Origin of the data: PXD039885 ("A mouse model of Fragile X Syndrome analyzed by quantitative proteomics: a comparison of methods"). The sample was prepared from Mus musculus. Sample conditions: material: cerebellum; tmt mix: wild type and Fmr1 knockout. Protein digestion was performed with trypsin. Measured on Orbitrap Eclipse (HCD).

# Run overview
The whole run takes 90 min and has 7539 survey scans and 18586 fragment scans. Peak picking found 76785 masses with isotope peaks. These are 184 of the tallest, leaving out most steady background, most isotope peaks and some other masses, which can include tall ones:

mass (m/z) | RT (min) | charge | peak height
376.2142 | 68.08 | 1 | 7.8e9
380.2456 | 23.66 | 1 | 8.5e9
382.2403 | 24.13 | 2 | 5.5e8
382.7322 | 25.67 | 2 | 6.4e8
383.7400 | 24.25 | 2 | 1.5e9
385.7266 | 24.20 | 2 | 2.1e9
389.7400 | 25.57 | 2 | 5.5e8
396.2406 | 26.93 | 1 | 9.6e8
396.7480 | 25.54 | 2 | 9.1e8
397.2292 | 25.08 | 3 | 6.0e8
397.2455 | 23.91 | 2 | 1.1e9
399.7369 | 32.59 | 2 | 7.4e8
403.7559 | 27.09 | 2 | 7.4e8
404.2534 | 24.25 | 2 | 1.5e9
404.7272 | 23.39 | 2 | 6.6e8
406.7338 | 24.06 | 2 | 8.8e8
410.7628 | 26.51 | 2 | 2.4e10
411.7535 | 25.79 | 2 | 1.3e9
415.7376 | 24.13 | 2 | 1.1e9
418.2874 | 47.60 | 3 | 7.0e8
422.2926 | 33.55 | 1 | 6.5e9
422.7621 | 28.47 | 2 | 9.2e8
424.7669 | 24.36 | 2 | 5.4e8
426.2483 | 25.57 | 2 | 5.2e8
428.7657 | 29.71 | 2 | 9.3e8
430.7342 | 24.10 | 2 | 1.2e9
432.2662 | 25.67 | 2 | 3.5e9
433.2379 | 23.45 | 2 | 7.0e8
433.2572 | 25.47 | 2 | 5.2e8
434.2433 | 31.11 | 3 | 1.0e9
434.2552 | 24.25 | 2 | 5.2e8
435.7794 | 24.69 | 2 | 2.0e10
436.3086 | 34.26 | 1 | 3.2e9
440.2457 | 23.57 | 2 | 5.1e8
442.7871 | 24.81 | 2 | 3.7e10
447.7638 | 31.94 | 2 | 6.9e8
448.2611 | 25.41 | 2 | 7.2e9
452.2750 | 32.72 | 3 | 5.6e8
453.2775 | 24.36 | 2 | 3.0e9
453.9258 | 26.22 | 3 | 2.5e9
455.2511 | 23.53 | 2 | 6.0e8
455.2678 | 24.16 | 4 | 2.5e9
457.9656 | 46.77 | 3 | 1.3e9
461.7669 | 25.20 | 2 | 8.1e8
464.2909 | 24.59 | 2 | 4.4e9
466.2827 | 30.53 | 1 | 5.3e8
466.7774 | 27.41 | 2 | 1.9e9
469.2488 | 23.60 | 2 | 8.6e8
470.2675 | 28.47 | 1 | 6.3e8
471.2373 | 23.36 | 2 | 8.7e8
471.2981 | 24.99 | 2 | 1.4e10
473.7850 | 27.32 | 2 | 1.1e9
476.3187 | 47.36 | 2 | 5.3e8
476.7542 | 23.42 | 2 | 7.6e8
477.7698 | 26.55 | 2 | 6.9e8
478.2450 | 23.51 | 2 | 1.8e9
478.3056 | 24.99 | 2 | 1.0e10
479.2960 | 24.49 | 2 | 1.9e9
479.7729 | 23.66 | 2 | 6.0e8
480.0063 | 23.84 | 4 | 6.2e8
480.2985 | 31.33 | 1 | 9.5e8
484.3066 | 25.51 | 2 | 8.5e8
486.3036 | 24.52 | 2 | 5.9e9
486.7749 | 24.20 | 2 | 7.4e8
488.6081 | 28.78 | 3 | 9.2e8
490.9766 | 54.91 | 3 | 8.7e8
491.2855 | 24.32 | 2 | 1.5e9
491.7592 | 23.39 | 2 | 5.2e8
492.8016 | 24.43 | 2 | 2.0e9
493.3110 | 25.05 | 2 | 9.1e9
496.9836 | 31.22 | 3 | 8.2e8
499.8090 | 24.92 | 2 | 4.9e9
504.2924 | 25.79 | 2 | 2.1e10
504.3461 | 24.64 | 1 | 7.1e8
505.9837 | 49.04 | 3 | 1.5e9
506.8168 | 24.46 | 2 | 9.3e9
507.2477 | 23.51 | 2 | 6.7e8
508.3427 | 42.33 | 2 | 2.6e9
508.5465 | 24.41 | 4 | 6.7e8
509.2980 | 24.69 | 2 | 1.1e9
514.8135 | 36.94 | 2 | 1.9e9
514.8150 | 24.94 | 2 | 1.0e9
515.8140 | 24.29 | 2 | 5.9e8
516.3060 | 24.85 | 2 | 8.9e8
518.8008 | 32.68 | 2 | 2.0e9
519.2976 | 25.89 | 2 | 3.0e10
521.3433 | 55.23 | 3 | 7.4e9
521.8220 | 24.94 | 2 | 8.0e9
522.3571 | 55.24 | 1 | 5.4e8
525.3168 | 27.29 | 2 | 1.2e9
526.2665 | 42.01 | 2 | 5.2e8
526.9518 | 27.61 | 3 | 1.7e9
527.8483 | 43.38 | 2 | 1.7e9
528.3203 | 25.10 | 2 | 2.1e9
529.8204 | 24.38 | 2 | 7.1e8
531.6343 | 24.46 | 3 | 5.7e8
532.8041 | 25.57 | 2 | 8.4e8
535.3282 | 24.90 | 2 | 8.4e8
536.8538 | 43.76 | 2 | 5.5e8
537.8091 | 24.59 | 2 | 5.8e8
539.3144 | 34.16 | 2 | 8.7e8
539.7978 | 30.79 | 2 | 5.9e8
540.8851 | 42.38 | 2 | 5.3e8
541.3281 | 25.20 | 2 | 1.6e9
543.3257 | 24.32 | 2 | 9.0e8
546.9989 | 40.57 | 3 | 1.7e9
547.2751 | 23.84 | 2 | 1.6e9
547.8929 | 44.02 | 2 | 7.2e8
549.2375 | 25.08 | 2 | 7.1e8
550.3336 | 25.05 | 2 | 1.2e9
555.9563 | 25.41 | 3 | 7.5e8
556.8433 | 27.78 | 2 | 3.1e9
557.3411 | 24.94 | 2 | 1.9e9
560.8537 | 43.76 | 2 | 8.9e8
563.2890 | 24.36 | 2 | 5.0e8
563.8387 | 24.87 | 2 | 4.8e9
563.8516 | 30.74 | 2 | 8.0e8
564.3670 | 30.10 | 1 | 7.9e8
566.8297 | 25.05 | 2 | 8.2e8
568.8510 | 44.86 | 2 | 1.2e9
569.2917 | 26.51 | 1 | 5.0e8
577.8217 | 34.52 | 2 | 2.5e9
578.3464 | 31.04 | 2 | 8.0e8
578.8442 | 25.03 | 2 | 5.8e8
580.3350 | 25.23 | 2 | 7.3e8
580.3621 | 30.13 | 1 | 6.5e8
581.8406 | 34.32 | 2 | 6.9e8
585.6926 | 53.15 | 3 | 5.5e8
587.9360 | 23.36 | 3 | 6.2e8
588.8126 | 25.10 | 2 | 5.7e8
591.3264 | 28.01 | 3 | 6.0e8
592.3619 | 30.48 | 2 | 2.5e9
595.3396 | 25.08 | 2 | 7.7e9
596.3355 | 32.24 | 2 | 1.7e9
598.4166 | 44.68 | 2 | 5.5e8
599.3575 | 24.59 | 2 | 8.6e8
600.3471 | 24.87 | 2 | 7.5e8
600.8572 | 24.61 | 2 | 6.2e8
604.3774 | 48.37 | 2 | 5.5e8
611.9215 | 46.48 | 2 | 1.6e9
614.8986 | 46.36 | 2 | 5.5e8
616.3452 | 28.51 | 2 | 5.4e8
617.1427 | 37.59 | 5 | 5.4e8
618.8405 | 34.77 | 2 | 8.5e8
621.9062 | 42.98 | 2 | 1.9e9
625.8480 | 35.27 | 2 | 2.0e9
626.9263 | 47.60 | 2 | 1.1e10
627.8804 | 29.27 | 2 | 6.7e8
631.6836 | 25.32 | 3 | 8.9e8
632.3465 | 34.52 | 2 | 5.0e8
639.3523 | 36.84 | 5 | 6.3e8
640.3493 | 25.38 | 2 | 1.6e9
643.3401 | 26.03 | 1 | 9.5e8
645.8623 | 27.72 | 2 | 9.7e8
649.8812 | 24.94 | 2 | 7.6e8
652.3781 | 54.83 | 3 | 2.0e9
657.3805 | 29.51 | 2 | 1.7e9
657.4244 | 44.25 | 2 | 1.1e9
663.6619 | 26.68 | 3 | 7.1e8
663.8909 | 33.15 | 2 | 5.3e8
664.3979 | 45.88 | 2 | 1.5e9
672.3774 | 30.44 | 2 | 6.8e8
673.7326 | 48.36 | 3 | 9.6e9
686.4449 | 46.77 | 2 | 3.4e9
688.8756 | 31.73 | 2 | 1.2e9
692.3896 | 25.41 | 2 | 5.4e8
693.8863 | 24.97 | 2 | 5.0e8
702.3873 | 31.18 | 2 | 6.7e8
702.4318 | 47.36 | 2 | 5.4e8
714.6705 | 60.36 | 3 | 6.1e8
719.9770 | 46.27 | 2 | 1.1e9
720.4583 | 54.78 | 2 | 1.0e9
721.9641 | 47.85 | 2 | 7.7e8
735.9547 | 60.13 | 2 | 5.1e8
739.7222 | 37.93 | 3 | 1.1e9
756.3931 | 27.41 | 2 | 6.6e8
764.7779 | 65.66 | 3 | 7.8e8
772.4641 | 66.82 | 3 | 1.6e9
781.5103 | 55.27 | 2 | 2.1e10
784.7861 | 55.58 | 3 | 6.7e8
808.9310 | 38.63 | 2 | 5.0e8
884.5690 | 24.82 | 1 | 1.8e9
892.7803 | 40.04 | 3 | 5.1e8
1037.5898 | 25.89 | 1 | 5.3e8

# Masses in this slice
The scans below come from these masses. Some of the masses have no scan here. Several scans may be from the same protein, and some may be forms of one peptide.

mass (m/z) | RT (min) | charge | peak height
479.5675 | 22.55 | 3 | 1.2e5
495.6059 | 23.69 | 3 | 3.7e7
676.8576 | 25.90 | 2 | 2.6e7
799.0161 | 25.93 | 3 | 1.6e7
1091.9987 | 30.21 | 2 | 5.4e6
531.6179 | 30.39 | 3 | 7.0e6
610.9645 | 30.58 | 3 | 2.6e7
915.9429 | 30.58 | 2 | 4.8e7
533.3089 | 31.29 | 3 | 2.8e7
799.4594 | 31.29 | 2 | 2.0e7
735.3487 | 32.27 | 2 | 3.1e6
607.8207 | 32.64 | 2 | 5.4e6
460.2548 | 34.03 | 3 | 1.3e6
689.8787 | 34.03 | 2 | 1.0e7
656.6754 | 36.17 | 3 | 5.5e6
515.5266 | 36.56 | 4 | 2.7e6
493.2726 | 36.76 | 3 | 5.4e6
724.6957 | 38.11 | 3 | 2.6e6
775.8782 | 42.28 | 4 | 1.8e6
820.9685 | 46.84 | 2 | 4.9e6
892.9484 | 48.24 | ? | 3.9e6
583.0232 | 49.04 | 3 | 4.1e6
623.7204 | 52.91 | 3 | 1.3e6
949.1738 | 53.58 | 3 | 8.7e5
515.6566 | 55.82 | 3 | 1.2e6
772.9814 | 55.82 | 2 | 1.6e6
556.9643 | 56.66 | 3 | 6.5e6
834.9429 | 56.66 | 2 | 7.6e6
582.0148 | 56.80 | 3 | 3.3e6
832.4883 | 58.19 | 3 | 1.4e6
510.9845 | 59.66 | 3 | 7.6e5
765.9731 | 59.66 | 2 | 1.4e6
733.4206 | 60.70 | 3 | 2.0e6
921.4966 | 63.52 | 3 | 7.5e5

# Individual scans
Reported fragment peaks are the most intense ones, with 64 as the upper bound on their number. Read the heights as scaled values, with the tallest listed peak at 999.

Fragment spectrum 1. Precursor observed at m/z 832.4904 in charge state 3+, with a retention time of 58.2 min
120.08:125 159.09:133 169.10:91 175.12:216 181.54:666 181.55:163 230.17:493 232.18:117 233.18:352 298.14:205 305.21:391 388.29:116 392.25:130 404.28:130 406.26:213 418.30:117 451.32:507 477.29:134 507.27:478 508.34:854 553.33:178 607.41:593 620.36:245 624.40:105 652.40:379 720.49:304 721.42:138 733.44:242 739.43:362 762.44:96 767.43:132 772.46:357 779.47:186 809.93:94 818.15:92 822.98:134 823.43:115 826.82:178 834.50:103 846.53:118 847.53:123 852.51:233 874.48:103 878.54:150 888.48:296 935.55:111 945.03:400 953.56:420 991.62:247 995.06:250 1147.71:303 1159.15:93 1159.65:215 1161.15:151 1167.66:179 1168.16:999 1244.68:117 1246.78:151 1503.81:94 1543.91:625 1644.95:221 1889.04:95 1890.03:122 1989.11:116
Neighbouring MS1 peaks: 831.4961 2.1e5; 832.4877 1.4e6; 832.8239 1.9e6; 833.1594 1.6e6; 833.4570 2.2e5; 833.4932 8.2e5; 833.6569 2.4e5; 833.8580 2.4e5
Hits:
- (tmtpro)-SDLLLSGRDWNTLIVGK(tmtpro) (confidence 99%)
Source protein: Protein arginine N-methyltransferase 5 (Prmt5, Q8CIG8)
Annotated peaks: 159.09 -> imm. W; 305.21 -> whole tag; 392.25 -> b1; 451.32 -> y1; 507.27 -> b2; 508.34 -> y2; 607.41 -> y3; 620.36 -> b3; 720.49 -> y4; 733.44 -> b4; 823.43 -> b12-NH3²⁺; 846.53 -> b5; 847.53 -> b5 iso1; 888.48 -> b13²⁺; 945.03 -> b14²⁺; 1244.68 -> b9-NH3; 1889.04 -> b14; 1890.03 -> b14 iso1

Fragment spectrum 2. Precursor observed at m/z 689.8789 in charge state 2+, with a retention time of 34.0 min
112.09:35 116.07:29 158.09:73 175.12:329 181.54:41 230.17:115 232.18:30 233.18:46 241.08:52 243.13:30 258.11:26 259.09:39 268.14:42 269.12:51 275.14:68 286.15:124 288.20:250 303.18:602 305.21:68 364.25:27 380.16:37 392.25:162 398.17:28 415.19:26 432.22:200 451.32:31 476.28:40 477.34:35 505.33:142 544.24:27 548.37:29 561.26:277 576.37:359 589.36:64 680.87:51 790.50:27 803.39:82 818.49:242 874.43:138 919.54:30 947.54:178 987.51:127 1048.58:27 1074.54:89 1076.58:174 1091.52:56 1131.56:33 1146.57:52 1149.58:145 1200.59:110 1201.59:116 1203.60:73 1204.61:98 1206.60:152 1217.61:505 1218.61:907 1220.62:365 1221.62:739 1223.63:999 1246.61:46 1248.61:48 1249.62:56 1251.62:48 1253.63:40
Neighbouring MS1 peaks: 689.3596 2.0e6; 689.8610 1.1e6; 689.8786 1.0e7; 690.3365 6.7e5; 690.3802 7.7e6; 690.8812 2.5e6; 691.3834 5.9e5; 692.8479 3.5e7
Hits:
- (tmtpro)-SLALEEEQR (confidence 99%)
Source protein: Protein-cysteine N-palmitoyltransferase HHAT-like protein (Hhatl, Q9D1G3)
Annotated peaks: 112.09 -> imm. R-NH3; 158.09 -> y1-NH3; 175.12 -> y1; 286.15 -> y2-NH3; 303.18 -> y2; 305.21 -> whole tag; 364.25 -> a1; 392.25 -> b1; 415.19 -> y3-NH3; 432.22 -> y3; 477.34 -> a2; 505.33 -> b2; 544.24 -> y4-NH3; 548.37 -> a3; 561.26 -> y4; 576.37 -> b3; 680.87 -> prec-H2O²⁺; 790.50 -> a5; 803.39 -> y6; 818.49 -> b5; 874.43 -> y7; 919.54 -> a6; 947.54 -> b6; 987.51 -> y8; 1048.58 -> a7; 1076.58 -> b7

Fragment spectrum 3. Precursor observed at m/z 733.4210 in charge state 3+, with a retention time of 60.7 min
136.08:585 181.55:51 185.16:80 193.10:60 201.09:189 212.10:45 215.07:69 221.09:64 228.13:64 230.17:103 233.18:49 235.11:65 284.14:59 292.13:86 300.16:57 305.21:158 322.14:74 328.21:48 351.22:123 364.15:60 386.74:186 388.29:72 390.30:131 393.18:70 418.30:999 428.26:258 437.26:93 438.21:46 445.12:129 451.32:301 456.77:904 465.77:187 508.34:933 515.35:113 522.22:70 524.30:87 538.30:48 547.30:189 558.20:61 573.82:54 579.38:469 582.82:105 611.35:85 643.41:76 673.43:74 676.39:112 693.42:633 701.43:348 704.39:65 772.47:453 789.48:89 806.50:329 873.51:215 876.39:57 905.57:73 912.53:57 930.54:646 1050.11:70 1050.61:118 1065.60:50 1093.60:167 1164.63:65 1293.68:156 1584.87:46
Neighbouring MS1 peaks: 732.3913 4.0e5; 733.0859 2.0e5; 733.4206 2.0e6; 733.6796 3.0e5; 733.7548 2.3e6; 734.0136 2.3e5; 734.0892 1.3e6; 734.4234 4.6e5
Hits:
- (tmtpro)-LPWATGYAEVINAGK(tmtpro) (confidence 99%)
Source protein: Protein phosphatase 1H (Ppm1h, Q3UYC0)
Annotated peaks: 136.08 -> imm. Y; 193.10 -> internal GY-CO; 201.09 -> internal AE; 221.09 -> internal GY; 228.13 -> internal IN; 235.11 -> internal YA; 284.14 -> internal PW; 292.13 -> internal GYA; 300.16 -> internal AEV; 305.21 -> whole tag; 322.14 -> internal TGY; 364.15 -> internal YAE; 390.30 -> a1; 393.18 -> internal ATGY; 418.30 -> b1; 451.32 -> y1; 508.34 -> y2; 515.35 -> b2; 579.38 -> y3; 673.43 -> a3; 676.39 -> y4-NH3; 693.42 -> y4; 701.43 -> b3; 772.47 -> b4; 789.48 -> y5-NH3; 806.50 -> y5; 873.51 -> b5; 905.57 -> y6; 912.53 -> b6-H2O; 930.54 -> b6; 1065.60 -> a7; 1093.60 -> b7; 1164.63 -> b8; 1293.68 -> b9

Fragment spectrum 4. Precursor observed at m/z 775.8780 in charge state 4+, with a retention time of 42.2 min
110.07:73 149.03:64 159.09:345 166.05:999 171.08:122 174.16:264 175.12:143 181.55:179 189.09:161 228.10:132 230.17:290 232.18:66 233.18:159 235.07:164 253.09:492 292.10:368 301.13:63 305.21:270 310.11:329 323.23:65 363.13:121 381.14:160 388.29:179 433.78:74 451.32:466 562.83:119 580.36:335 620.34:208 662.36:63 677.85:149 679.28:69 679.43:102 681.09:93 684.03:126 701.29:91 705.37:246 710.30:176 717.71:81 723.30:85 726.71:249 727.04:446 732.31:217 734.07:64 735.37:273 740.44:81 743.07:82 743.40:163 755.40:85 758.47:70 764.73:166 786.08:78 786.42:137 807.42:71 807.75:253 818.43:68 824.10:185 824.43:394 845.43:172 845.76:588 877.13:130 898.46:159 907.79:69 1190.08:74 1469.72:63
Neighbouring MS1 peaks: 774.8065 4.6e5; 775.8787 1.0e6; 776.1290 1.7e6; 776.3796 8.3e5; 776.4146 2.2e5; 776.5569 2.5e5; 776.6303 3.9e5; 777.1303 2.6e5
Hits:
- (tmtpro)-K(tmtpro)EEEDDDM(ox)K(tmtpro)ELENWAGSM(ox) (confidence 99%)
Source protein: Charged multivesicular body protein 4b (Chmp4b, Q9D8B3)
Annotated peaks: 159.09 -> imm. W; 166.05 -> y1; 189.09 -> y2-CH4SO; 235.07 -> y2-H2O; 253.09 -> y2; 292.10 -> y3-H2O; 305.21 -> whole tag; 310.11 -> y3; 363.13 -> y4-H2O; 381.14 -> y4; 433.78 -> b2²⁺; 562.83 -> b4²⁺; 620.34 -> b5²⁺; 677.85 -> b6²⁺; 726.71 -> b10³⁺; 727.04 -> b10³⁺ iso1; 735.37 -> b7²⁺; 807.42 -> b12³⁺; 845.43 -> b13³⁺; 1469.72 -> b7

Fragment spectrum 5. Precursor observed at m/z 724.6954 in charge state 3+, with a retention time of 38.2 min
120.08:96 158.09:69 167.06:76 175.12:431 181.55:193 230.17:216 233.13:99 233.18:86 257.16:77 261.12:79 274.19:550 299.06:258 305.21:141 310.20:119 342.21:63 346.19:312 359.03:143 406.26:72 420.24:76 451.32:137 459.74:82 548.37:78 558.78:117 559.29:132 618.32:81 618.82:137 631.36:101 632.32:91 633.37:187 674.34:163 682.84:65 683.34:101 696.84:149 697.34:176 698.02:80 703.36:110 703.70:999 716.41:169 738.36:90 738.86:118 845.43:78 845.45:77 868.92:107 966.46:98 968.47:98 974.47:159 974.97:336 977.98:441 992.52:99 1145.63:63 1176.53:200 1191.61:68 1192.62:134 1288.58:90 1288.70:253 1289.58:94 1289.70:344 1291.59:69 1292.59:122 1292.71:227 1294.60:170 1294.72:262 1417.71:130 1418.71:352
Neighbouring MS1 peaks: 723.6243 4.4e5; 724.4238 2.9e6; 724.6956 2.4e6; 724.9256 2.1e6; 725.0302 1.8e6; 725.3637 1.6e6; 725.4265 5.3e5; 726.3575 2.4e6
Hits:
- (tmtpro)-DRDPEAQFEM(ox)PYVVR (confidence 99%)
Source protein: Protein arginine N-methyltransferase 5 (Prmt5, Q8CIG8)
Annotated peaks: 120.08 -> imm. F; 158.09 -> y1-NH3; 175.12 -> y1; 257.16 -> y2-NH3; 274.19 -> y2; 305.21 -> whole tag; 346.19 -> b3²⁺; 420.24 -> b1; 558.78 -> b7²⁺; 559.29 -> b7²⁺ iso1; 632.32 -> b8²⁺; 633.37 -> y5; 674.34 -> b3-NH3; 696.84 -> b9²⁺; 697.34 -> b9²⁺ iso1; 703.36 -> prec-CH4SO³⁺; 716.41 -> y6-CH4SO; 845.45 -> y7-CH4SO; 992.52 -> y8-CH4SO; 1191.61 -> y10-CH4SO; 1417.71 -> y12-CH4SO

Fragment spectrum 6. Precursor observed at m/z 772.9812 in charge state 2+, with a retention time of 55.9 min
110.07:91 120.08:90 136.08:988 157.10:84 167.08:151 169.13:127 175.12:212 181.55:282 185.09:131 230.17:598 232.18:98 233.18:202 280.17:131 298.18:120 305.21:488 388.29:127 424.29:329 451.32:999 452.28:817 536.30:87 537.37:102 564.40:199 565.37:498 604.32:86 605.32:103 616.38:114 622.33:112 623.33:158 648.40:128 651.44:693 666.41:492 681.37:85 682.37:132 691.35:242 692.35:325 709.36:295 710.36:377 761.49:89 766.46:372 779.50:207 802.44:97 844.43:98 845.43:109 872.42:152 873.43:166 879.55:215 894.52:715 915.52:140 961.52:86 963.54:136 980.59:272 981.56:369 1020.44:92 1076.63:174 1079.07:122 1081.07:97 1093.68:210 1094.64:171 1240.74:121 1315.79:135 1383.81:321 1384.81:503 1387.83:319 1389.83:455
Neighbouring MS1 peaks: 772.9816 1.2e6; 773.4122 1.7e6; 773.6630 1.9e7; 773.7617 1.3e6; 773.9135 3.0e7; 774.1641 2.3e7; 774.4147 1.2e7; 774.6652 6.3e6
Hits:
- (tmtpro)-FLTIDSIK(tmtpro) (confidence 99%)
Source protein: Arf-GAP with Rho-GAP domain, ANK repeat and PH domain-containing protein 2 (Arap2, E9QP44)
Annotated peaks: 120.08 -> imm. F; 305.21 -> whole tag; 424.29 -> a1; 451.32 -> y1; 452.28 -> b1; 537.37 -> a2; 564.40 -> y2; 565.37 -> b2; 648.40 -> b3-H2O; 651.44 -> y3; 666.41 -> b3; 761.49 -> b4-H2O; 766.46 -> y4; 779.50 -> b4; 879.55 -> y5; 894.52 -> b5; 963.54 -> b6-H2O; 980.59 -> y6; 981.56 -> b6; 1076.63 -> b7-H2O; 1093.68 -> y7; 1094.64 -> b7

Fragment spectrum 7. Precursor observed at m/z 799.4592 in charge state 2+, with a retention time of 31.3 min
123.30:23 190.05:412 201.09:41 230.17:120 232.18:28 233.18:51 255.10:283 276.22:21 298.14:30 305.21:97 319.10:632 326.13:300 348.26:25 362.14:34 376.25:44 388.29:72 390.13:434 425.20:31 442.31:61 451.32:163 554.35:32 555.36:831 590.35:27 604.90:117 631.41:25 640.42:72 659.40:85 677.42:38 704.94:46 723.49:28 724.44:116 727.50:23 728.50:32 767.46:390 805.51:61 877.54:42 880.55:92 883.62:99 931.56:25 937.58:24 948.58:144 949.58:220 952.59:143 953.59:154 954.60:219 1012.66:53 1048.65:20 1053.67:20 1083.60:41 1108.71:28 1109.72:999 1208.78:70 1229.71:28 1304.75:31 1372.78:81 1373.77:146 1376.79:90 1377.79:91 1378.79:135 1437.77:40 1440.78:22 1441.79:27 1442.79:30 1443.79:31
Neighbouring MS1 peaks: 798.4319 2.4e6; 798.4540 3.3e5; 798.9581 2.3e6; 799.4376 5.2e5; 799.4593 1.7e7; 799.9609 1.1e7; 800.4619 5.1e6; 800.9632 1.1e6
Hits:
- (ac)-M(ox)EAVPEK(tmtpro)K(tmtpro) (confidence 99%)
Source protein: Large ribosomal subunit protein uL30 (Rpl7, P14148)
Annotated peaks: 190.05 -> b1; 201.09 -> internal EA; 255.10 -> b2-CH4SO; 305.21 -> whole tag; 319.10 -> b2; 326.13 -> b3-CH4SO; 362.14 -> a3; 390.13 -> b3; 425.20 -> b4-CH4SO; 451.32 -> y1; 555.36 -> y4²⁺; 604.90 -> y5²⁺; 631.41 -> y6-H2O²⁺; 640.42 -> y6²⁺; 659.40 -> internal PEK(tmtpro); 704.94 -> y7²⁺; 767.46 -> prec-CH4SO²⁺; 883.62 -> y2; 1012.66 -> y3; 1083.60 -> b7-CH4SO; 1109.72 -> y4; 1208.78 -> y5

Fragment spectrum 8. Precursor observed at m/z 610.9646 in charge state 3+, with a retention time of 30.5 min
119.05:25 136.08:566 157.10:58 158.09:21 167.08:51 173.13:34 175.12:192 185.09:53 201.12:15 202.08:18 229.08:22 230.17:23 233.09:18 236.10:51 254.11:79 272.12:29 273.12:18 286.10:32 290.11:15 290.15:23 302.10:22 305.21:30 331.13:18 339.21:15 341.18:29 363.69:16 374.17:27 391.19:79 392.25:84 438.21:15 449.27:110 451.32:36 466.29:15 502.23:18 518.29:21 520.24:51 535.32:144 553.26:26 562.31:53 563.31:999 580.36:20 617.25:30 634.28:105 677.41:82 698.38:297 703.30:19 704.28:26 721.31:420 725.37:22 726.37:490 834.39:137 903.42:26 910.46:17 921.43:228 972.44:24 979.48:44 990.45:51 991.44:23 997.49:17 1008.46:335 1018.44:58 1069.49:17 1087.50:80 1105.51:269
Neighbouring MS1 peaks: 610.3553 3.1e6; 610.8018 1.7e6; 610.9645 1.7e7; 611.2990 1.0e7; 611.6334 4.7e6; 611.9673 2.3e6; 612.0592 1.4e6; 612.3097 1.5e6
Hits:
- (tmtpro)-SGNYPSSLSNETDR (confidence 99%)
Source protein: LanC-like protein 2 (Lancl2, Q9JJK2)
Annotated peaks: 136.08 -> imm. Y; 157.10 -> internal PS-CO; 158.09 -> y1-NH3; 167.08 -> internal PS-H2O; 173.13 -> internal SL-CO; 175.12 -> y1; 185.09 -> internal PS; 201.12 -> internal SL; 202.08 -> internal SN; 254.11 -> internal PSS-H2O; 272.12 -> internal PSS; 273.12 -> y2-NH3; 290.15 -> y2; 305.21 -> whole tag; 331.13 -> internal SNE; 374.17 -> y3-NH3; 391.19 -> y3; 392.25 -> b1; 449.27 -> b2; 502.23 -> y4-H2O; 520.24 -> y4; 535.32 -> a3; 553.26 -> y10²⁺; 563.31 -> b3; 617.25 -> y5-NH3; 634.28 -> y5; 698.38 -> a4; 703.30 -> y6-H2O; 704.28 -> y6-NH3; 721.31 -> y6; 726.37 -> b4; 834.39 -> y7; 903.42 -> y8-H2O; 910.46 -> b6; 921.43 -> y8; 979.48 -> b7-H2O; 990.45 -> y9-H2O; 991.44 -> y9-NH3; 997.49 -> b7; 1008.46 -> y9; 1087.50 -> y10-H2O; 1105.51 -> y10

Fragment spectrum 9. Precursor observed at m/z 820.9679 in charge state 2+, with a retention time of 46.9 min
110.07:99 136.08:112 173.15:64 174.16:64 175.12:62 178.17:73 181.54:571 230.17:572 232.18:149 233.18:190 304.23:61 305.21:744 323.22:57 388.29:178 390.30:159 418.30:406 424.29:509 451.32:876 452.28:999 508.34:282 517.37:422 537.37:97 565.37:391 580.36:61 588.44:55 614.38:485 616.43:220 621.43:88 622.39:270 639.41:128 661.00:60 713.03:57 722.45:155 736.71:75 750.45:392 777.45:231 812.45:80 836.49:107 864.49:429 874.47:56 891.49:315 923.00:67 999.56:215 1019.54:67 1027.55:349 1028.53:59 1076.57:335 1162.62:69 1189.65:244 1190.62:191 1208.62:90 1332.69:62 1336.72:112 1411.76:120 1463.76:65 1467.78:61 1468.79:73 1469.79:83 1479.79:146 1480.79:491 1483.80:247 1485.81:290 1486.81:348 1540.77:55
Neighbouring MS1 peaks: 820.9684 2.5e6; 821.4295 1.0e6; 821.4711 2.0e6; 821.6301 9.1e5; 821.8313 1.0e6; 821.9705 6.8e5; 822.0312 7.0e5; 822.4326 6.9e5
Hits:
- (tmtpro)-FLGQNYYK(tmtpro) (confidence 99%)
Source protein: AMP deaminase 3 (Ampd3, O08739)
Annotated peaks: 136.08 -> imm. Y; 305.21 -> whole tag; 424.29 -> a1; 451.32 -> y1; 452.28 -> b1; 537.37 -> a2; 565.37 -> b2; 614.38 -> y2; 622.39 -> b3; 722.45 -> a4; 750.45 -> b4; 777.45 -> y3; 812.45 -> prec-NH3²⁺; 836.49 -> a5; 864.49 -> b5; 874.47 -> y4-NH3; 891.49 -> y4; 999.56 -> a6; 1019.54 -> y5; 1027.55 -> b6; 1076.57 -> y6; 1162.62 -> a7; 1189.65 -> y7; 1190.62 -> b7

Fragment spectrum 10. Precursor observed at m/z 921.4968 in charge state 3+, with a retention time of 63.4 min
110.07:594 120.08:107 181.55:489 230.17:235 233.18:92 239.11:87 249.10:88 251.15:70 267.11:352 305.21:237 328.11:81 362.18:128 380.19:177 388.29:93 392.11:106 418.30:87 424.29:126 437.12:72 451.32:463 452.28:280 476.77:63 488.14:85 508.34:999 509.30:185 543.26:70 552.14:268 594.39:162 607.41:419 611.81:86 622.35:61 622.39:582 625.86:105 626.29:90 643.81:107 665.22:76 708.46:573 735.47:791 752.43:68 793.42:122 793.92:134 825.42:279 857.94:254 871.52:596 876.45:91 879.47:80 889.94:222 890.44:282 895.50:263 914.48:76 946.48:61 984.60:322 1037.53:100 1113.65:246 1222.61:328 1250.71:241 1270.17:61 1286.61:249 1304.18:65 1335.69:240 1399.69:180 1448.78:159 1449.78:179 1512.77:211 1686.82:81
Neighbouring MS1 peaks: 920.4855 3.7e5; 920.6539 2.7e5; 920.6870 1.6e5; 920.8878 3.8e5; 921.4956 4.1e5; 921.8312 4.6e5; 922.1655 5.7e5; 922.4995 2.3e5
Hits:
- (tmtpro)-FGIIC(cam)M(ox)EDLIHEIYTVGK(tmtpro) (confidence 99%)
Source protein: Large ribosomal subunit protein uL30 (Rpl7, P14148)
Annotated peaks: 110.07 -> imm. H; 120.08 -> imm. F; 239.11 -> internal HE-CO; 249.10 -> internal HE-H2O; 251.15 -> internal IH; 267.11 -> internal HE; 305.21 -> whole tag; 362.18 -> internal IHE-H2O; 380.19 -> internal IHE; 392.11 -> internal M(ox)ED; 424.29 -> a1; 437.12 -> internal C(cam)M(ox)E; 451.32 -> y1; 452.28 -> b1; 508.34 -> y2; 509.30 -> b2; 543.26 -> internal HEIY; 552.14 -> internal C(cam)M(ox)ED; 594.39 -> a3; 607.41 -> y3; 622.39 -> b3; 625.86 -> y8²⁺; 708.46 -> y4; 735.47 -> b4; 825.42 -> b11²⁺; 871.52 -> y5; 889.94 -> b12²⁺; 890.44 -> b12²⁺ iso1; 895.50 -> b5; 946.48 -> b13²⁺; 984.60 -> y6; 1113.65 -> y7; 1222.61 -> b8-CH4SO; 1250.71 -> y8; 1286.61 -> b8; 1335.69 -> b9-CH4SO; 1399.69 -> b9; 1448.78 -> b10-CH4SO; 1449.78 -> b10-CH4SO iso1; 1512.77 -> b10

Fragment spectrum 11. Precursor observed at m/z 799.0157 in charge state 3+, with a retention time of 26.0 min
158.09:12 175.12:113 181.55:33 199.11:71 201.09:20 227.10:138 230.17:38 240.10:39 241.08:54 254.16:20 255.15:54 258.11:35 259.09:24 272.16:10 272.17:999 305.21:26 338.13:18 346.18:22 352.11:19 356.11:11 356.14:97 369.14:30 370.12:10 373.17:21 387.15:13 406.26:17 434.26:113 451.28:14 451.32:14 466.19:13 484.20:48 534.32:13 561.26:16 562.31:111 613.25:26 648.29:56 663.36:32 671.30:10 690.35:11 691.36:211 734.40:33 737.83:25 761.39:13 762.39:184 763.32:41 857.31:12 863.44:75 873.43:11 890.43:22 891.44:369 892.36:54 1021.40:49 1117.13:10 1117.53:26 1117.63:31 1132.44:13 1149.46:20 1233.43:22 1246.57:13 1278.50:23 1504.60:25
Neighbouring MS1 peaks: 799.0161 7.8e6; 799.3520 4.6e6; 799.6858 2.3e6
Hits:
- (tmtpro)-EQEAEPEEQEEDSSSDPR (confidence 99%)
Source protein: Microfibrillar-associated protein 1A (Mfap1a, C0HKD8)
Annotated peaks: 158.09 -> y1-NH3; 175.12 -> y1; 199.11 -> internal EP-CO; 201.09 -> internal EA; 227.10 -> internal EP; 240.10 -> internal QE-H2O; 241.08 -> internal EE-H2O; 254.16 -> y2-H2O; 255.15 -> y2-NH3; 258.11 -> internal QE; 259.09 -> internal EE; 272.17 -> y2; 305.21 -> whole tag; 338.13 -> internal EPE-H2O; 356.14 -> internal EPE; 369.14 -> internal EEQ-H2O; 387.15 -> internal EEQ; 406.26 -> a1; 434.26 -> b1; 484.20 -> internal PEEQ; 534.32 -> a2; 561.26 -> y5; 562.31 -> b2; 613.25 -> internal PEEQE; 648.29 -> y6; 663.36 -> a3; 691.36 -> b3; 734.40 -> a4; 762.39 -> b4; 763.32 -> y7; 863.44 -> a5; 873.43 -> b5-H2O; 891.44 -> b5; 892.36 -> y8; 1021.40 -> y9; 1117.53 -> b7; 1132.44 -> y10-NH3; 1149.46 -> y10; 1246.57 -> b8; 1278.50 -> y11; 1504.60 -> y13

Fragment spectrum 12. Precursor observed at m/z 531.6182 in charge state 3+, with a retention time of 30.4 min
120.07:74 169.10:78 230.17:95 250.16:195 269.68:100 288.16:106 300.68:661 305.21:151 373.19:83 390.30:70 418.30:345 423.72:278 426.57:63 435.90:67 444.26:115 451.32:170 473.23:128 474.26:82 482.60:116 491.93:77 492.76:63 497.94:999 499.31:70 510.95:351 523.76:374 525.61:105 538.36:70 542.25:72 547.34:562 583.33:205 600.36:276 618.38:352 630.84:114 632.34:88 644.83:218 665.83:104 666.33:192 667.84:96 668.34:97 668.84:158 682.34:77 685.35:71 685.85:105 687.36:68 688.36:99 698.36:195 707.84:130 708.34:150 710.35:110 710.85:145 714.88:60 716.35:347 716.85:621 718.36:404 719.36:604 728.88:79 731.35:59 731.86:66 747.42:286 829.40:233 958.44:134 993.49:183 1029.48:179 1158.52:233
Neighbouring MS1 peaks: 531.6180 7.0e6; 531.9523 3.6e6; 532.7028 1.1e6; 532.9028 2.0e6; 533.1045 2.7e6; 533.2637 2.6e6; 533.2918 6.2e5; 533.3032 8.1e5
Hits:
- (tmtpro)-LEAEMDRRPAT (confidence 99%)
Source protein: 1-phosphatidylinositol 4,5-bisphosphate phosphodiesterase (Plcb4, Q91UZ1)
Annotated peaks: 120.07 -> y1; 169.10 -> internal PA; 288.16 -> y3; 300.68 -> y5²⁺; 305.21 -> whole tag; 390.30 -> a1; 418.30 -> b1; 423.72 -> y7²⁺; 444.26 -> y4; 523.76 -> y9²⁺; 525.61 -> prec-H2O³⁺; 547.34 -> b2; 583.33 -> y5-NH3; 600.36 -> y5; 618.38 -> b3; 644.83 -> b8-NH3²⁺; 698.36 -> y6-NH3; 728.88 -> b10-NH3²⁺; 747.42 -> b4; 829.40 -> y7-NH3; 958.44 -> y8-NH3; 993.49 -> b6; 1029.48 -> y9-NH3; 1158.52 -> y10-NH3

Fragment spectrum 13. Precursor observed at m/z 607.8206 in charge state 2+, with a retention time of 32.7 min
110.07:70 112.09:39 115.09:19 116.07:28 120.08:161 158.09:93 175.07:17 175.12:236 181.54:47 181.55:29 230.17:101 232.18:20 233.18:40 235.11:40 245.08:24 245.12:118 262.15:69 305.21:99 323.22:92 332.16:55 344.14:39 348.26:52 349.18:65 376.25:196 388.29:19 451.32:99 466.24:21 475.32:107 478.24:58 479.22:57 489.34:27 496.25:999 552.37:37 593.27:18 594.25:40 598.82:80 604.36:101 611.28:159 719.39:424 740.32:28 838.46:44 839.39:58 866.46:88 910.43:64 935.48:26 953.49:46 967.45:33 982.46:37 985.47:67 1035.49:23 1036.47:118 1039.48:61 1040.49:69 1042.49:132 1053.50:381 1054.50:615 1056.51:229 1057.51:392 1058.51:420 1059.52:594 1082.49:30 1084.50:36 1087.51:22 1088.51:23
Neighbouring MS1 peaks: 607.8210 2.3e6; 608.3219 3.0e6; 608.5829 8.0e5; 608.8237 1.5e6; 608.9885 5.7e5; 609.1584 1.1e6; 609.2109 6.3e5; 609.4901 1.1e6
Hits:
- (tmtpro)-AVEDFSSR (confidence 99%)
Source protein: Baculoviral IAP repeat-containing protein 2 (Birc2, Q62210)
Annotated peaks: 112.09 -> imm. R-NH3; 120.08 -> imm. F; 158.09 -> y1-NH3; 175.07 -> internal SS; 175.12 -> y1; 235.11 -> internal FS; 245.08 -> internal ED; 245.12 -> y2-NH3; 262.15 -> y2; 305.21 -> whole tag; 332.16 -> y3-NH3; 344.14 -> internal VED; 348.26 -> a1; 349.18 -> y3; 376.25 -> b1; 475.32 -> b2; 478.24 -> y4-H2O; 479.22 -> y4-NH3; 496.25 -> y4; 593.27 -> y5-H2O; 594.25 -> y5-NH3; 598.82 -> prec-H2O²⁺; 604.36 -> b3; 611.28 -> y5; 719.39 -> b4; 740.32 -> y6; 838.46 -> a5; 839.39 -> y7; 866.46 -> b5; 935.48 -> b6-H2O; 953.49 -> b6

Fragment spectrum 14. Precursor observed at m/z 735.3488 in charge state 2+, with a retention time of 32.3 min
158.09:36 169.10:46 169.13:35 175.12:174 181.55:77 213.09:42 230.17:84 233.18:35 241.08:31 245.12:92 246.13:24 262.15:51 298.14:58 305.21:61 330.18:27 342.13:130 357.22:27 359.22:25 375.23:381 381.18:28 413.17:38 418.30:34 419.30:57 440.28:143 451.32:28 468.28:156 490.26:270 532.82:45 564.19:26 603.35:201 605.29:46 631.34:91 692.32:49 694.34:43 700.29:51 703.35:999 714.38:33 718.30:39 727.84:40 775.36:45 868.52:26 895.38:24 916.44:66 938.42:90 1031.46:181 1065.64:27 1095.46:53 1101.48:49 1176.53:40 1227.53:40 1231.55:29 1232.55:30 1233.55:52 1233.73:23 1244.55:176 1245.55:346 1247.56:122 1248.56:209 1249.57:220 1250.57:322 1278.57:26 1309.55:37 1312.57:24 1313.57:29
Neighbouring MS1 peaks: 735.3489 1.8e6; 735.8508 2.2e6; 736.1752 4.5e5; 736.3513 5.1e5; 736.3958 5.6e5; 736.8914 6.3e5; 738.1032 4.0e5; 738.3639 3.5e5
Hits:
- (tmtpro)-YYM(ox)SDDISR (confidence 99%)
Source protein: Transcriptional regulator ATRX (Atrx, Q61687)
Annotated peaks: 158.09 -> y1-NH3; 175.12 -> y1; 245.12 -> y2-NH3; 262.15 -> y2; 305.21 -> whole tag; 357.22 -> y3-H2O; 375.23 -> y3; 440.28 -> a1; 468.28 -> b1; 490.26 -> y4; 603.35 -> a2; 605.29 -> y5; 631.34 -> b2; 692.32 -> y6; 703.35 -> prec-CH4SO²⁺; 714.38 -> b3-CH4SO; 775.36 -> y7-CH4SO; 916.44 -> b5-CH4SO; 938.42 -> y8-CH4SO; 1031.46 -> b6-CH4SO; 1095.46 -> b6

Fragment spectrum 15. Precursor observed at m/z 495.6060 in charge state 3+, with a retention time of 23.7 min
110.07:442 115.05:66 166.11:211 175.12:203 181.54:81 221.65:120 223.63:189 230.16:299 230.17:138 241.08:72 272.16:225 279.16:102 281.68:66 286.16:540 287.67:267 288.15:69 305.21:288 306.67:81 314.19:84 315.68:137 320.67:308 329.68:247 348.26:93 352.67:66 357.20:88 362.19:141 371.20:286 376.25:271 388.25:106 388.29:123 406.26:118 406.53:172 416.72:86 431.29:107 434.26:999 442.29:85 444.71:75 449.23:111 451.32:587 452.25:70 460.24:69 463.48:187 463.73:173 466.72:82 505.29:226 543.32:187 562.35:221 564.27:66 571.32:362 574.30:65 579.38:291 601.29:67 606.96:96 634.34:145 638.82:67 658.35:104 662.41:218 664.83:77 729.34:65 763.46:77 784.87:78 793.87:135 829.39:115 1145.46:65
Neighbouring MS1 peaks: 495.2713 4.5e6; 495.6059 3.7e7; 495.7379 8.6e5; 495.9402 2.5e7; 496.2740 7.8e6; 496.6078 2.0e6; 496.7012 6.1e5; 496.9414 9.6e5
Hits:
- (tmtpro)-EHSTM(ox)QK(tmtpro) (confidence 90%)
Source protein: 1-phosphatidylinositol 4,5-bisphosphate phosphodiesterase (Plcb4, Q91UZ1)
Annotated peaks: 110.07 -> imm. H; 281.68 -> y2-NH3²⁺; 286.16 -> b2²⁺; 305.21 -> whole tag; 320.67 -> b3-H2O²⁺; 329.68 -> b3²⁺; 371.20 -> b4-H2O²⁺; 406.26 -> a1; 434.26 -> b1; 444.71 -> b5-H2O²⁺; 449.23 -> y5-NH3²⁺; 451.32 -> y1; 543.32 -> a2; 562.35 -> y2-NH3; 571.32 -> b2; 579.38 -> y2; 658.35 -> b3; 662.41 -> y3-CH4SO; 763.46 -> y4-CH4SO

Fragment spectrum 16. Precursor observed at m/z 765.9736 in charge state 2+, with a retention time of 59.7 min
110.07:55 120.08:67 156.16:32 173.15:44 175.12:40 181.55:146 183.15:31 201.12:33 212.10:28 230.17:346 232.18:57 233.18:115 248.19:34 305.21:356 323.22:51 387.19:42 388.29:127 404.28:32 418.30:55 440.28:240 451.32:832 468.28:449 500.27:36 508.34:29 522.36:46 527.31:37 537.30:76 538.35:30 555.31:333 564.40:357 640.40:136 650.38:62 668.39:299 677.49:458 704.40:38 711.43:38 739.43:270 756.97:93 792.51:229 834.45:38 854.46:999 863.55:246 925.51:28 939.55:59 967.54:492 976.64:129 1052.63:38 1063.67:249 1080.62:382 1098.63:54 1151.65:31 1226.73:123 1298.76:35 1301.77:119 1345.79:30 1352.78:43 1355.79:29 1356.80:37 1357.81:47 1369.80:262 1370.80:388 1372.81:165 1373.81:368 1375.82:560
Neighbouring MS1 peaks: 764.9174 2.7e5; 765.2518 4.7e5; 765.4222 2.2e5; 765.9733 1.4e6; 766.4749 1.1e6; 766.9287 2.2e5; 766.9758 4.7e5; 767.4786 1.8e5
Hits:
- (tmtpro)-YSLADLLK(tmtpro) (confidence 99%)
Source protein: Protein-cysteine N-palmitoyltransferase HHAT-like protein (Hhatl, Q9D1G3)
Annotated peaks: 201.12 -> internal SL; 305.21 -> whole tag; 387.19 -> internal SLAD; 440.28 -> a1; 451.32 -> y1; 468.28 -> b1; 527.31 -> a2; 537.30 -> b2-H2O; 555.31 -> b2; 564.40 -> y2; 640.40 -> a3; 650.38 -> b3-H2O; 668.39 -> b3; 677.49 -> y3; 711.43 -> a4; 739.43 -> b4; 756.97 -> prec-H2O²⁺; 792.51 -> y4; 854.46 -> b5; 863.55 -> y5; 939.55 -> a6; 967.54 -> b6; 976.64 -> y6; 1052.63 -> a7; 1063.67 -> y7; 1080.62 -> b7

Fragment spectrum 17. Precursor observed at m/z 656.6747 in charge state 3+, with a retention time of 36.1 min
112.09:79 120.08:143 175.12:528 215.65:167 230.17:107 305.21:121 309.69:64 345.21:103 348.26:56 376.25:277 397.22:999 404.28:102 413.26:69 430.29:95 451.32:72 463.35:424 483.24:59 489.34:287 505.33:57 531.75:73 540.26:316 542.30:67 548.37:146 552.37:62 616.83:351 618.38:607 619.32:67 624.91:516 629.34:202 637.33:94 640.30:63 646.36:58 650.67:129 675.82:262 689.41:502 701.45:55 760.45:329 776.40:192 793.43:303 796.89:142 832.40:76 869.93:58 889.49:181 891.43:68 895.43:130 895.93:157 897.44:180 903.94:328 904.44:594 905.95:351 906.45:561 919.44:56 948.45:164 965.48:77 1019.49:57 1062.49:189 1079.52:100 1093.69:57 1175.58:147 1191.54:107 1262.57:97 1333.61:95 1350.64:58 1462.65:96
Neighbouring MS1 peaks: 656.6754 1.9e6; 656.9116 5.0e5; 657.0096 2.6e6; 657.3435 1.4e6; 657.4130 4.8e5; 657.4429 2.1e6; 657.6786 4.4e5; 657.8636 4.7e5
Hits:
- (tmtpro)-AIEAAENGDFSEVRR (confidence 99%)
Source protein: Protein adenylyltransferase SelO, mitochondrial (Selenoo, Q9DBC0)
Annotated peaks: 112.09 -> imm. R-NH3; 120.08 -> imm. F; 175.12 -> y1; 215.65 -> y3²⁺; 305.21 -> whole tag; 348.26 -> a1; 376.25 -> b1; 397.22 -> y6²⁺; 413.26 -> y3-NH3; 430.29 -> y3; 483.24 -> y8²⁺; 489.34 -> b2; 531.75 -> y9-NH3²⁺; 540.26 -> y9²⁺; 542.30 -> y4-NH3; 618.38 -> b3; 629.34 -> y5-NH3; 640.30 -> y11²⁺; 646.36 -> y5; 650.67 -> prec-H2O³⁺; 675.82 -> y12²⁺; 689.41 -> b4; 760.45 -> b5; 776.40 -> y6-NH3; 793.43 -> y6; 796.89 -> y14²⁺; 889.49 -> b6; 891.43 -> y7-NH3; 948.45 -> y8-NH3; 965.48 -> y8; 1062.49 -> y9-NH3; 1079.52 -> y9; 1175.58 -> b9; 1191.54 -> y10-NH3; 1262.57 -> y11-NH3; 1333.61 -> y12-NH3; 1350.64 -> y12; 1462.65 -> y13-NH3

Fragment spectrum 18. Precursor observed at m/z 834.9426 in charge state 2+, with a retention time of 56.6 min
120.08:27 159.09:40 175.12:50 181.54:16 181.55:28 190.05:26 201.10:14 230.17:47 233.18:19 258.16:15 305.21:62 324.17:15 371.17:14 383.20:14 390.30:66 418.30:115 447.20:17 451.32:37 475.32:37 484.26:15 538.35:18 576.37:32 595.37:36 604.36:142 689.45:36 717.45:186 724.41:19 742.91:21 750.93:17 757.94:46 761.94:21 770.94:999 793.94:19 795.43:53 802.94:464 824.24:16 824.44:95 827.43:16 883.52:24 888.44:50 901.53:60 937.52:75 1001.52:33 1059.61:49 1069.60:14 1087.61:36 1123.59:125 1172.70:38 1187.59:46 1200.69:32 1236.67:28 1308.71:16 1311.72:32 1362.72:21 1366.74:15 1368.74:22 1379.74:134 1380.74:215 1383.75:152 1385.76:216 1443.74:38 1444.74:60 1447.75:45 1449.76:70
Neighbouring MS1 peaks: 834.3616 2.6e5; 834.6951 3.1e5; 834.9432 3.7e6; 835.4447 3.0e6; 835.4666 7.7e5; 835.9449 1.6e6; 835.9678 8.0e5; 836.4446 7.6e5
Hits:
- (tmtpro)-LGELPSWIM(ox)M(ox)R (confidence 99%)
Source protein: ATP synthase F(0) complex subunit f, mitochondrial (Atp5mf, P56135)
Annotated peaks: 159.09 -> imm. W; 175.12 -> y1; 258.16 -> y2-CH4SO; 305.21 -> whole tag; 390.30 -> a1; 418.30 -> b1; 475.32 -> b2; 576.37 -> a3; 604.36 -> b3; 689.45 -> a4; 717.45 -> b4; 802.94 -> prec-CH4SO²⁺; 883.52 -> b6-H2O; 888.44 -> y7-CH4SO; 901.53 -> b6; 1001.52 -> y8-CH4SO; 1059.61 -> a7; 1069.60 -> b7-H2O; 1087.61 -> b7; 1172.70 -> a8; 1187.59 -> y10-CH4SO; 1200.69 -> b8

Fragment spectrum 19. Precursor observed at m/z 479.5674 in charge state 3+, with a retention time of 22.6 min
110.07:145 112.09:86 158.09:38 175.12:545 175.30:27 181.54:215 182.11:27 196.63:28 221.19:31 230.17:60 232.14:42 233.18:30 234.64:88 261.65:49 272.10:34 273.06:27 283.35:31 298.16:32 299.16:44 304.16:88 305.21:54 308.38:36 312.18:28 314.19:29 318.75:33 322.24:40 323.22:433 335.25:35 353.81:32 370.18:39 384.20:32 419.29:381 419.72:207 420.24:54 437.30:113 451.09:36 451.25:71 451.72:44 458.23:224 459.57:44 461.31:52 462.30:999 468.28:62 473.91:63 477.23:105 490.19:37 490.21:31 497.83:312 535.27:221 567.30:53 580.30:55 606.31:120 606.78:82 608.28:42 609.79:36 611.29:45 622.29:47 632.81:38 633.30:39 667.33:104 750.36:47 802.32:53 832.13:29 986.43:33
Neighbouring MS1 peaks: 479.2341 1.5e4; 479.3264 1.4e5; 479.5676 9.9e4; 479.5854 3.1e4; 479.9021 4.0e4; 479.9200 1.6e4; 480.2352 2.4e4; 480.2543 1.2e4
Hits:
- (tmtpro)-DDAM(ox)SEHRR (confidence 85%)
Source protein: Baculoviral IAP repeat-containing protein 2 (Birc2, Q62210)
Annotated peaks: 110.07 -> imm. H; 112.09 -> imm. R-NH3; 158.09 -> y1-NH3; 175.12 -> y1; 234.64 -> y3²⁺; 299.16 -> y4²⁺; 305.21 -> whole tag; 314.19 -> y2-NH3; 419.72 -> y7-CH4SO²⁺; 420.24 -> b1; 451.25 -> y3-NH3; 451.72 -> y7²⁺; 458.23 -> prec-CH4SO³⁺; 468.28 -> y3; 535.27 -> b2; 580.30 -> y4-NH3; 606.31 -> b3; 667.33 -> y5-NH3

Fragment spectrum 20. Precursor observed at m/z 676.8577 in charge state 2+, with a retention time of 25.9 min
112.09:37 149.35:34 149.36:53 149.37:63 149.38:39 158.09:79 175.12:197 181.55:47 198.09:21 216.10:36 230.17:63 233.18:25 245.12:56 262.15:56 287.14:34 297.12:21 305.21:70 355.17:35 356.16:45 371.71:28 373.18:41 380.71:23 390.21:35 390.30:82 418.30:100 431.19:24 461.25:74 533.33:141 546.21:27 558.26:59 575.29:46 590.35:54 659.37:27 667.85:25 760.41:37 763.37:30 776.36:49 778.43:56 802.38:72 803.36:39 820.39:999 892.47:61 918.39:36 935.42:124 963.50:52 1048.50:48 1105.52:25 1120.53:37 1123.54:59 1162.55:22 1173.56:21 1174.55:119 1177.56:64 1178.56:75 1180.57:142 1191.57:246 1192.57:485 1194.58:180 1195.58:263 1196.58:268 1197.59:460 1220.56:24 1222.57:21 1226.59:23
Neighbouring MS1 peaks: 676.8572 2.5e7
Hits:
- (tmtpro)-LDGSTNAQSR (confidence 99%)
Source protein: Transcriptional regulator ATRX (Atrx, Q61687)
Annotated peaks: 112.09 -> imm. R-NH3; 158.09 -> y1-NH3; 175.12 -> y1; 198.09 -> internal TN-H2O; 216.10 -> internal TN; 245.12 -> y2-NH3; 262.15 -> y2; 287.14 -> internal TNA; 305.21 -> whole tag; 373.18 -> y3-NH3; 390.21 -> y3; 390.30 -> a1; 418.30 -> b1; 461.25 -> y4; 533.33 -> b2; 558.26 -> y5-NH3; 575.29 -> y5; 590.35 -> b3; 659.37 -> b4-H2O; 667.85 -> prec-H2O²⁺; 760.41 -> b5-H2O; 763.37 -> y7; 778.43 -> b5; 802.38 -> y8-H2O; 803.36 -> y8-NH3; 820.39 -> y8; 892.47 -> b6; 918.39 -> y9-NH3; 935.42 -> y9; 963.50 -> b7

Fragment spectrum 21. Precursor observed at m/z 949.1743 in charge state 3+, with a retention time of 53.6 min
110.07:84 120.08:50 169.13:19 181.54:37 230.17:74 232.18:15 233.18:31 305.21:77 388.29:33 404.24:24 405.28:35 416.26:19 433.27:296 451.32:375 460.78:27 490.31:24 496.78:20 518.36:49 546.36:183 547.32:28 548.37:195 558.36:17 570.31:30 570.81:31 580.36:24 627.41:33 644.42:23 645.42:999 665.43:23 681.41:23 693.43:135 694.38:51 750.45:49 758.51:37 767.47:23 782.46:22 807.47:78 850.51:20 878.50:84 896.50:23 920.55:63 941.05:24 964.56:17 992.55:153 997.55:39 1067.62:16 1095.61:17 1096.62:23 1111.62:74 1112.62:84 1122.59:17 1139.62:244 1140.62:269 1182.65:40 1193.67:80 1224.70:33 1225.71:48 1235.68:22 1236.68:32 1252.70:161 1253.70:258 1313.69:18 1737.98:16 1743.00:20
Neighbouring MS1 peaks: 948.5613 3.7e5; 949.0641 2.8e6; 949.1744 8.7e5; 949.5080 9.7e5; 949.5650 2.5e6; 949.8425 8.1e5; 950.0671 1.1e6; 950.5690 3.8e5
Hits:
- (tmtpro)-QNFLLFDMTTHPVTNTTEK(tmtpro) (confidence 99%)
Source protein: Golgi phosphoprotein 3-like (Golph3l, Q8R088)
Annotated peaks: 110.07 -> imm. H; 120.08 -> imm. F; 305.21 -> whole tag; 405.28 -> a1; 433.27 -> b1; 451.32 -> y1; 547.32 -> b2; 580.36 -> y2; 681.41 -> y3; 694.38 -> b3; 782.46 -> y4; 807.47 -> b4; 896.50 -> y5; 920.55 -> b5; 997.55 -> y6; 1067.62 -> b6; 1096.62 -> y7; 1182.65 -> b7; 1193.67 -> y8; 1313.69 -> b8

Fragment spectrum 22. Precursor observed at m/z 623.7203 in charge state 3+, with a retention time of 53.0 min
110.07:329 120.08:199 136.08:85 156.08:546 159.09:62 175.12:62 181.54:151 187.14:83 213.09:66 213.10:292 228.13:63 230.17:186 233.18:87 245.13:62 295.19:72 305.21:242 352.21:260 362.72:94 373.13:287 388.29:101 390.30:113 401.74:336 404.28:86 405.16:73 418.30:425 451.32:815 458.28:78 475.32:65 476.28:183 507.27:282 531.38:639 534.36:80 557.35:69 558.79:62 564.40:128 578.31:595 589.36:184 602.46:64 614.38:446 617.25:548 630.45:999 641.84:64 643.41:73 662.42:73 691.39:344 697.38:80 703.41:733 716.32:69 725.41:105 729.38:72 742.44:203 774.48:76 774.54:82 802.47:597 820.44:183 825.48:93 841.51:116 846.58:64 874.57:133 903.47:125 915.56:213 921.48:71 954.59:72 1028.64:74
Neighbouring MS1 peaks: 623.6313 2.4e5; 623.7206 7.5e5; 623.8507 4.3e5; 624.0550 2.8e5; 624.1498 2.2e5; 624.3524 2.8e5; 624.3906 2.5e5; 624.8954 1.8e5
Hits:
- (tmtpro)-GNINVILVQYK(tmtpro) (confidence 99%)
Source protein: Interleukin-1 receptor accessory protein (Il1rap, Q61730)
Annotated peaks: 136.08 -> imm. Y; 305.21 -> whole tag; 451.32 -> y1; 476.28 -> b2; 589.36 -> b3; 614.38 -> y2; 703.41 -> b4; 725.41 -> y3-NH3; 742.44 -> y3; 774.48 -> a5; 802.47 -> b5; 841.51 -> y4; 915.56 -> b6; 954.59 -> y5; 1028.64 -> b7

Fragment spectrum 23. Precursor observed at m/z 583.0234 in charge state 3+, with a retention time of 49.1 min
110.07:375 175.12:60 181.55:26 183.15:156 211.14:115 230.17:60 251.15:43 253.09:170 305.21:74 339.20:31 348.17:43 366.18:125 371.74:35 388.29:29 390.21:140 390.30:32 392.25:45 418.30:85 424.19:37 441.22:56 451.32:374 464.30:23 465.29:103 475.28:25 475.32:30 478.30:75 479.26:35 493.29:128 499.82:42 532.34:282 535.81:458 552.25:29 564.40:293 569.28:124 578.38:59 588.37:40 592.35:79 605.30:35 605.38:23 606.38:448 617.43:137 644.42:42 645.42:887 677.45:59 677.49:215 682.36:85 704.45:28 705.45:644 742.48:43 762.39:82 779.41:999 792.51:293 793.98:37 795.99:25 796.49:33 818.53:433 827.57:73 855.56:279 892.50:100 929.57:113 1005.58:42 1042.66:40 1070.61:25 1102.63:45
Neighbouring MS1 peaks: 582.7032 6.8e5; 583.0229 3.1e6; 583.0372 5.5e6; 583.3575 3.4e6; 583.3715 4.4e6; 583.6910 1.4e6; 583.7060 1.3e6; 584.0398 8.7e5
Hits:
- (tmtpro)-IGGLPLIPIQHER (confidence 99%)
Source protein: Arf-GAP with Rho-GAP domain, ANK repeat and PH domain-containing protein 2 (Arap2, E9QP44)
Annotated peaks: 110.07 -> imm. H; 175.12 -> y1; 183.15 -> internal LP-CO; 211.14 -> internal LP; 305.21 -> whole tag; 339.20 -> internal PIQ; 390.21 -> y6²⁺; 390.30 -> a1; 418.30 -> b1; 424.19 -> y3-NH3; 441.22 -> y3; 475.32 -> b2; 532.34 -> b3; 552.25 -> y4-NH3; 569.28 -> y4; 605.30 -> internal PIQHE; 617.43 -> a4; 645.42 -> b4; 682.36 -> y5; 742.48 -> b5; 762.39 -> y6-NH3; 779.41 -> y6; 827.57 -> a6; 855.56 -> b6; 892.50 -> y7; 1005.58 -> y8; 1102.63 -> y9

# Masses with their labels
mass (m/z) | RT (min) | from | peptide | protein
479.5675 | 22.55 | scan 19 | (tmtpro)-DDAM(ox)SEHRR | Birc2
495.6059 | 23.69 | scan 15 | (tmtpro)-EHSTM(ox)QK(tmtpro) | Plcb4
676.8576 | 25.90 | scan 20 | (tmtpro)-LDGSTNAQSR | Atrx
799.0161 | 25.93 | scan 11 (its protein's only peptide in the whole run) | (tmtpro)-EQEAEPEEQEEDSSSDPR | Mfap1a (rests on one peptide)
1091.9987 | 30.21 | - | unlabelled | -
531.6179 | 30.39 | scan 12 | (tmtpro)-LEAEMDRRPAT | Plcb4
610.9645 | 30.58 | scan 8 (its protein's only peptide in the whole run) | (tmtpro)-SGNYPSSLSNETDR | Lancl2 (rests on one peptide)
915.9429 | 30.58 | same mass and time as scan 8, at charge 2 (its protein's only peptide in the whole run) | (tmtpro)-SGNYPSSLSNETDR | Lancl2 (rests on one peptide)
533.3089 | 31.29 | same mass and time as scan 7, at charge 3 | (ac)-M(ox)EAVPEK(tmtpro)K(tmtpro) | Rpl7
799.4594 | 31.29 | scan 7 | (ac)-M(ox)EAVPEK(tmtpro)K(tmtpro) | Rpl7
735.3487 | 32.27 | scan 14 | (tmtpro)-YYM(ox)SDDISR | Atrx
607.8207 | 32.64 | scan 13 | (tmtpro)-AVEDFSSR | Birc2
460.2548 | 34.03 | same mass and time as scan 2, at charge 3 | (tmtpro)-SLALEEEQR | Hhatl
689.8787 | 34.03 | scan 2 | (tmtpro)-SLALEEEQR | Hhatl
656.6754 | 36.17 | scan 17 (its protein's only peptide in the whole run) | (tmtpro)-AIEAAENGDFSEVRR | Selenoo (rests on one peptide)
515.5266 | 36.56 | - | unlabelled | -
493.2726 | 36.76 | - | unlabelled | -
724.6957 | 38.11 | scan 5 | (tmtpro)-DRDPEAQFEM(ox)PYVVR | Prmt5
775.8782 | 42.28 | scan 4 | (tmtpro)-K(tmtpro)EEEDDDM(ox)K(tmtpro)ELENWAGSM(ox) | Chmp4b
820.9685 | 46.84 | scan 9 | (tmtpro)-FLGQNYYK(tmtpro) | Ampd3
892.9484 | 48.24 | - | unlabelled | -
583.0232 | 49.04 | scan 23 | (tmtpro)-IGGLPLIPIQHER | Arap2
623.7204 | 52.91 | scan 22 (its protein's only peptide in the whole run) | (tmtpro)-GNINVILVQYK(tmtpro) | Il1rap (rests on one peptide)
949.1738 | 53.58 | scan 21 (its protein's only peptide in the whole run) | (tmtpro)-QNFLLFDMTTHPVTNTTEK(tmtpro) | Golph3l (rests on one peptide)
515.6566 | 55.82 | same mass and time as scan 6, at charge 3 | (tmtpro)-FLTIDSIK(tmtpro) | Arap2
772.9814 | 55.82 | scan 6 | (tmtpro)-FLTIDSIK(tmtpro) | Arap2
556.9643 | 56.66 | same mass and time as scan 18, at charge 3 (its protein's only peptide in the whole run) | (tmtpro)-LGELPSWIM(ox)M(ox)R | Atp5mf (rests on one peptide)
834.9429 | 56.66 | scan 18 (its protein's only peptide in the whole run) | (tmtpro)-LGELPSWIM(ox)M(ox)R | Atp5mf (rests on one peptide)
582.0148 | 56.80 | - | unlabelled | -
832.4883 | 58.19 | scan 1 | (tmtpro)-SDLLLSGRDWNTLIVGK(tmtpro) | Prmt5
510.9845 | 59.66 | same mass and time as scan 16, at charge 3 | (tmtpro)-YSLADLLK(tmtpro) | Hhatl
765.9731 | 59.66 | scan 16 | (tmtpro)-YSLADLLK(tmtpro) | Hhatl
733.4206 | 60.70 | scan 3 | (tmtpro)-LPWATGYAEVINAGK(tmtpro) | Ppm1h
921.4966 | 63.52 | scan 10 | (tmtpro)-FGIIC(cam)M(ox)EDLIHEIYTVGK(tmtpro) | Rpl7

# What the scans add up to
- Scans 1 and 5: 2 peptides of Protein arginine N-methyltransferase 5 (Prmt5, Q8CIG8). These scans cover residues 69-85 and 491-505 of its 637 residues.
- Scans 2 and 16: 2 peptides of Protein-cysteine N-palmitoyltransferase HHAT-like protein (Hhatl, Q9D1G3). These scans cover residues 202-209 and 488-496 of its 503 residues.
- Scans 6 and 23: 2 peptides of Arf-GAP with Rho-GAP domain, ANK repeat and PH domain-containing protein 2 (Arap2, E9QP44). These scans cover residues 1416-1423 and 1553-1565 of its 1703 residues.
- Scans 7 and 10: 2 peptides of Large ribosomal subunit protein uL30 (Rpl7, P14148). These scans cover residues 1-8 and 204-221 of its 270 residues.
- Scans 12 and 15: 2 peptides of 1-phosphatidylinositol 4,5-bisphosphate phosphodiesterase (Plcb4, Q91UZ1). These scans cover residues 949-955 and 1163-1173 of its 1175 residues.
- Scans 13 and 19: 2 peptides of Baculoviral IAP repeat-containing protein 2 (Birc2, Q62210). These scans cover residues 159-166 and 227-235 of its 612 residues.
- Scans 14 and 20: 2 peptides of Transcriptional regulator ATRX (Atrx, Q61687). These scans cover residues 202-210 and 2069-2078 of its 2476 residues.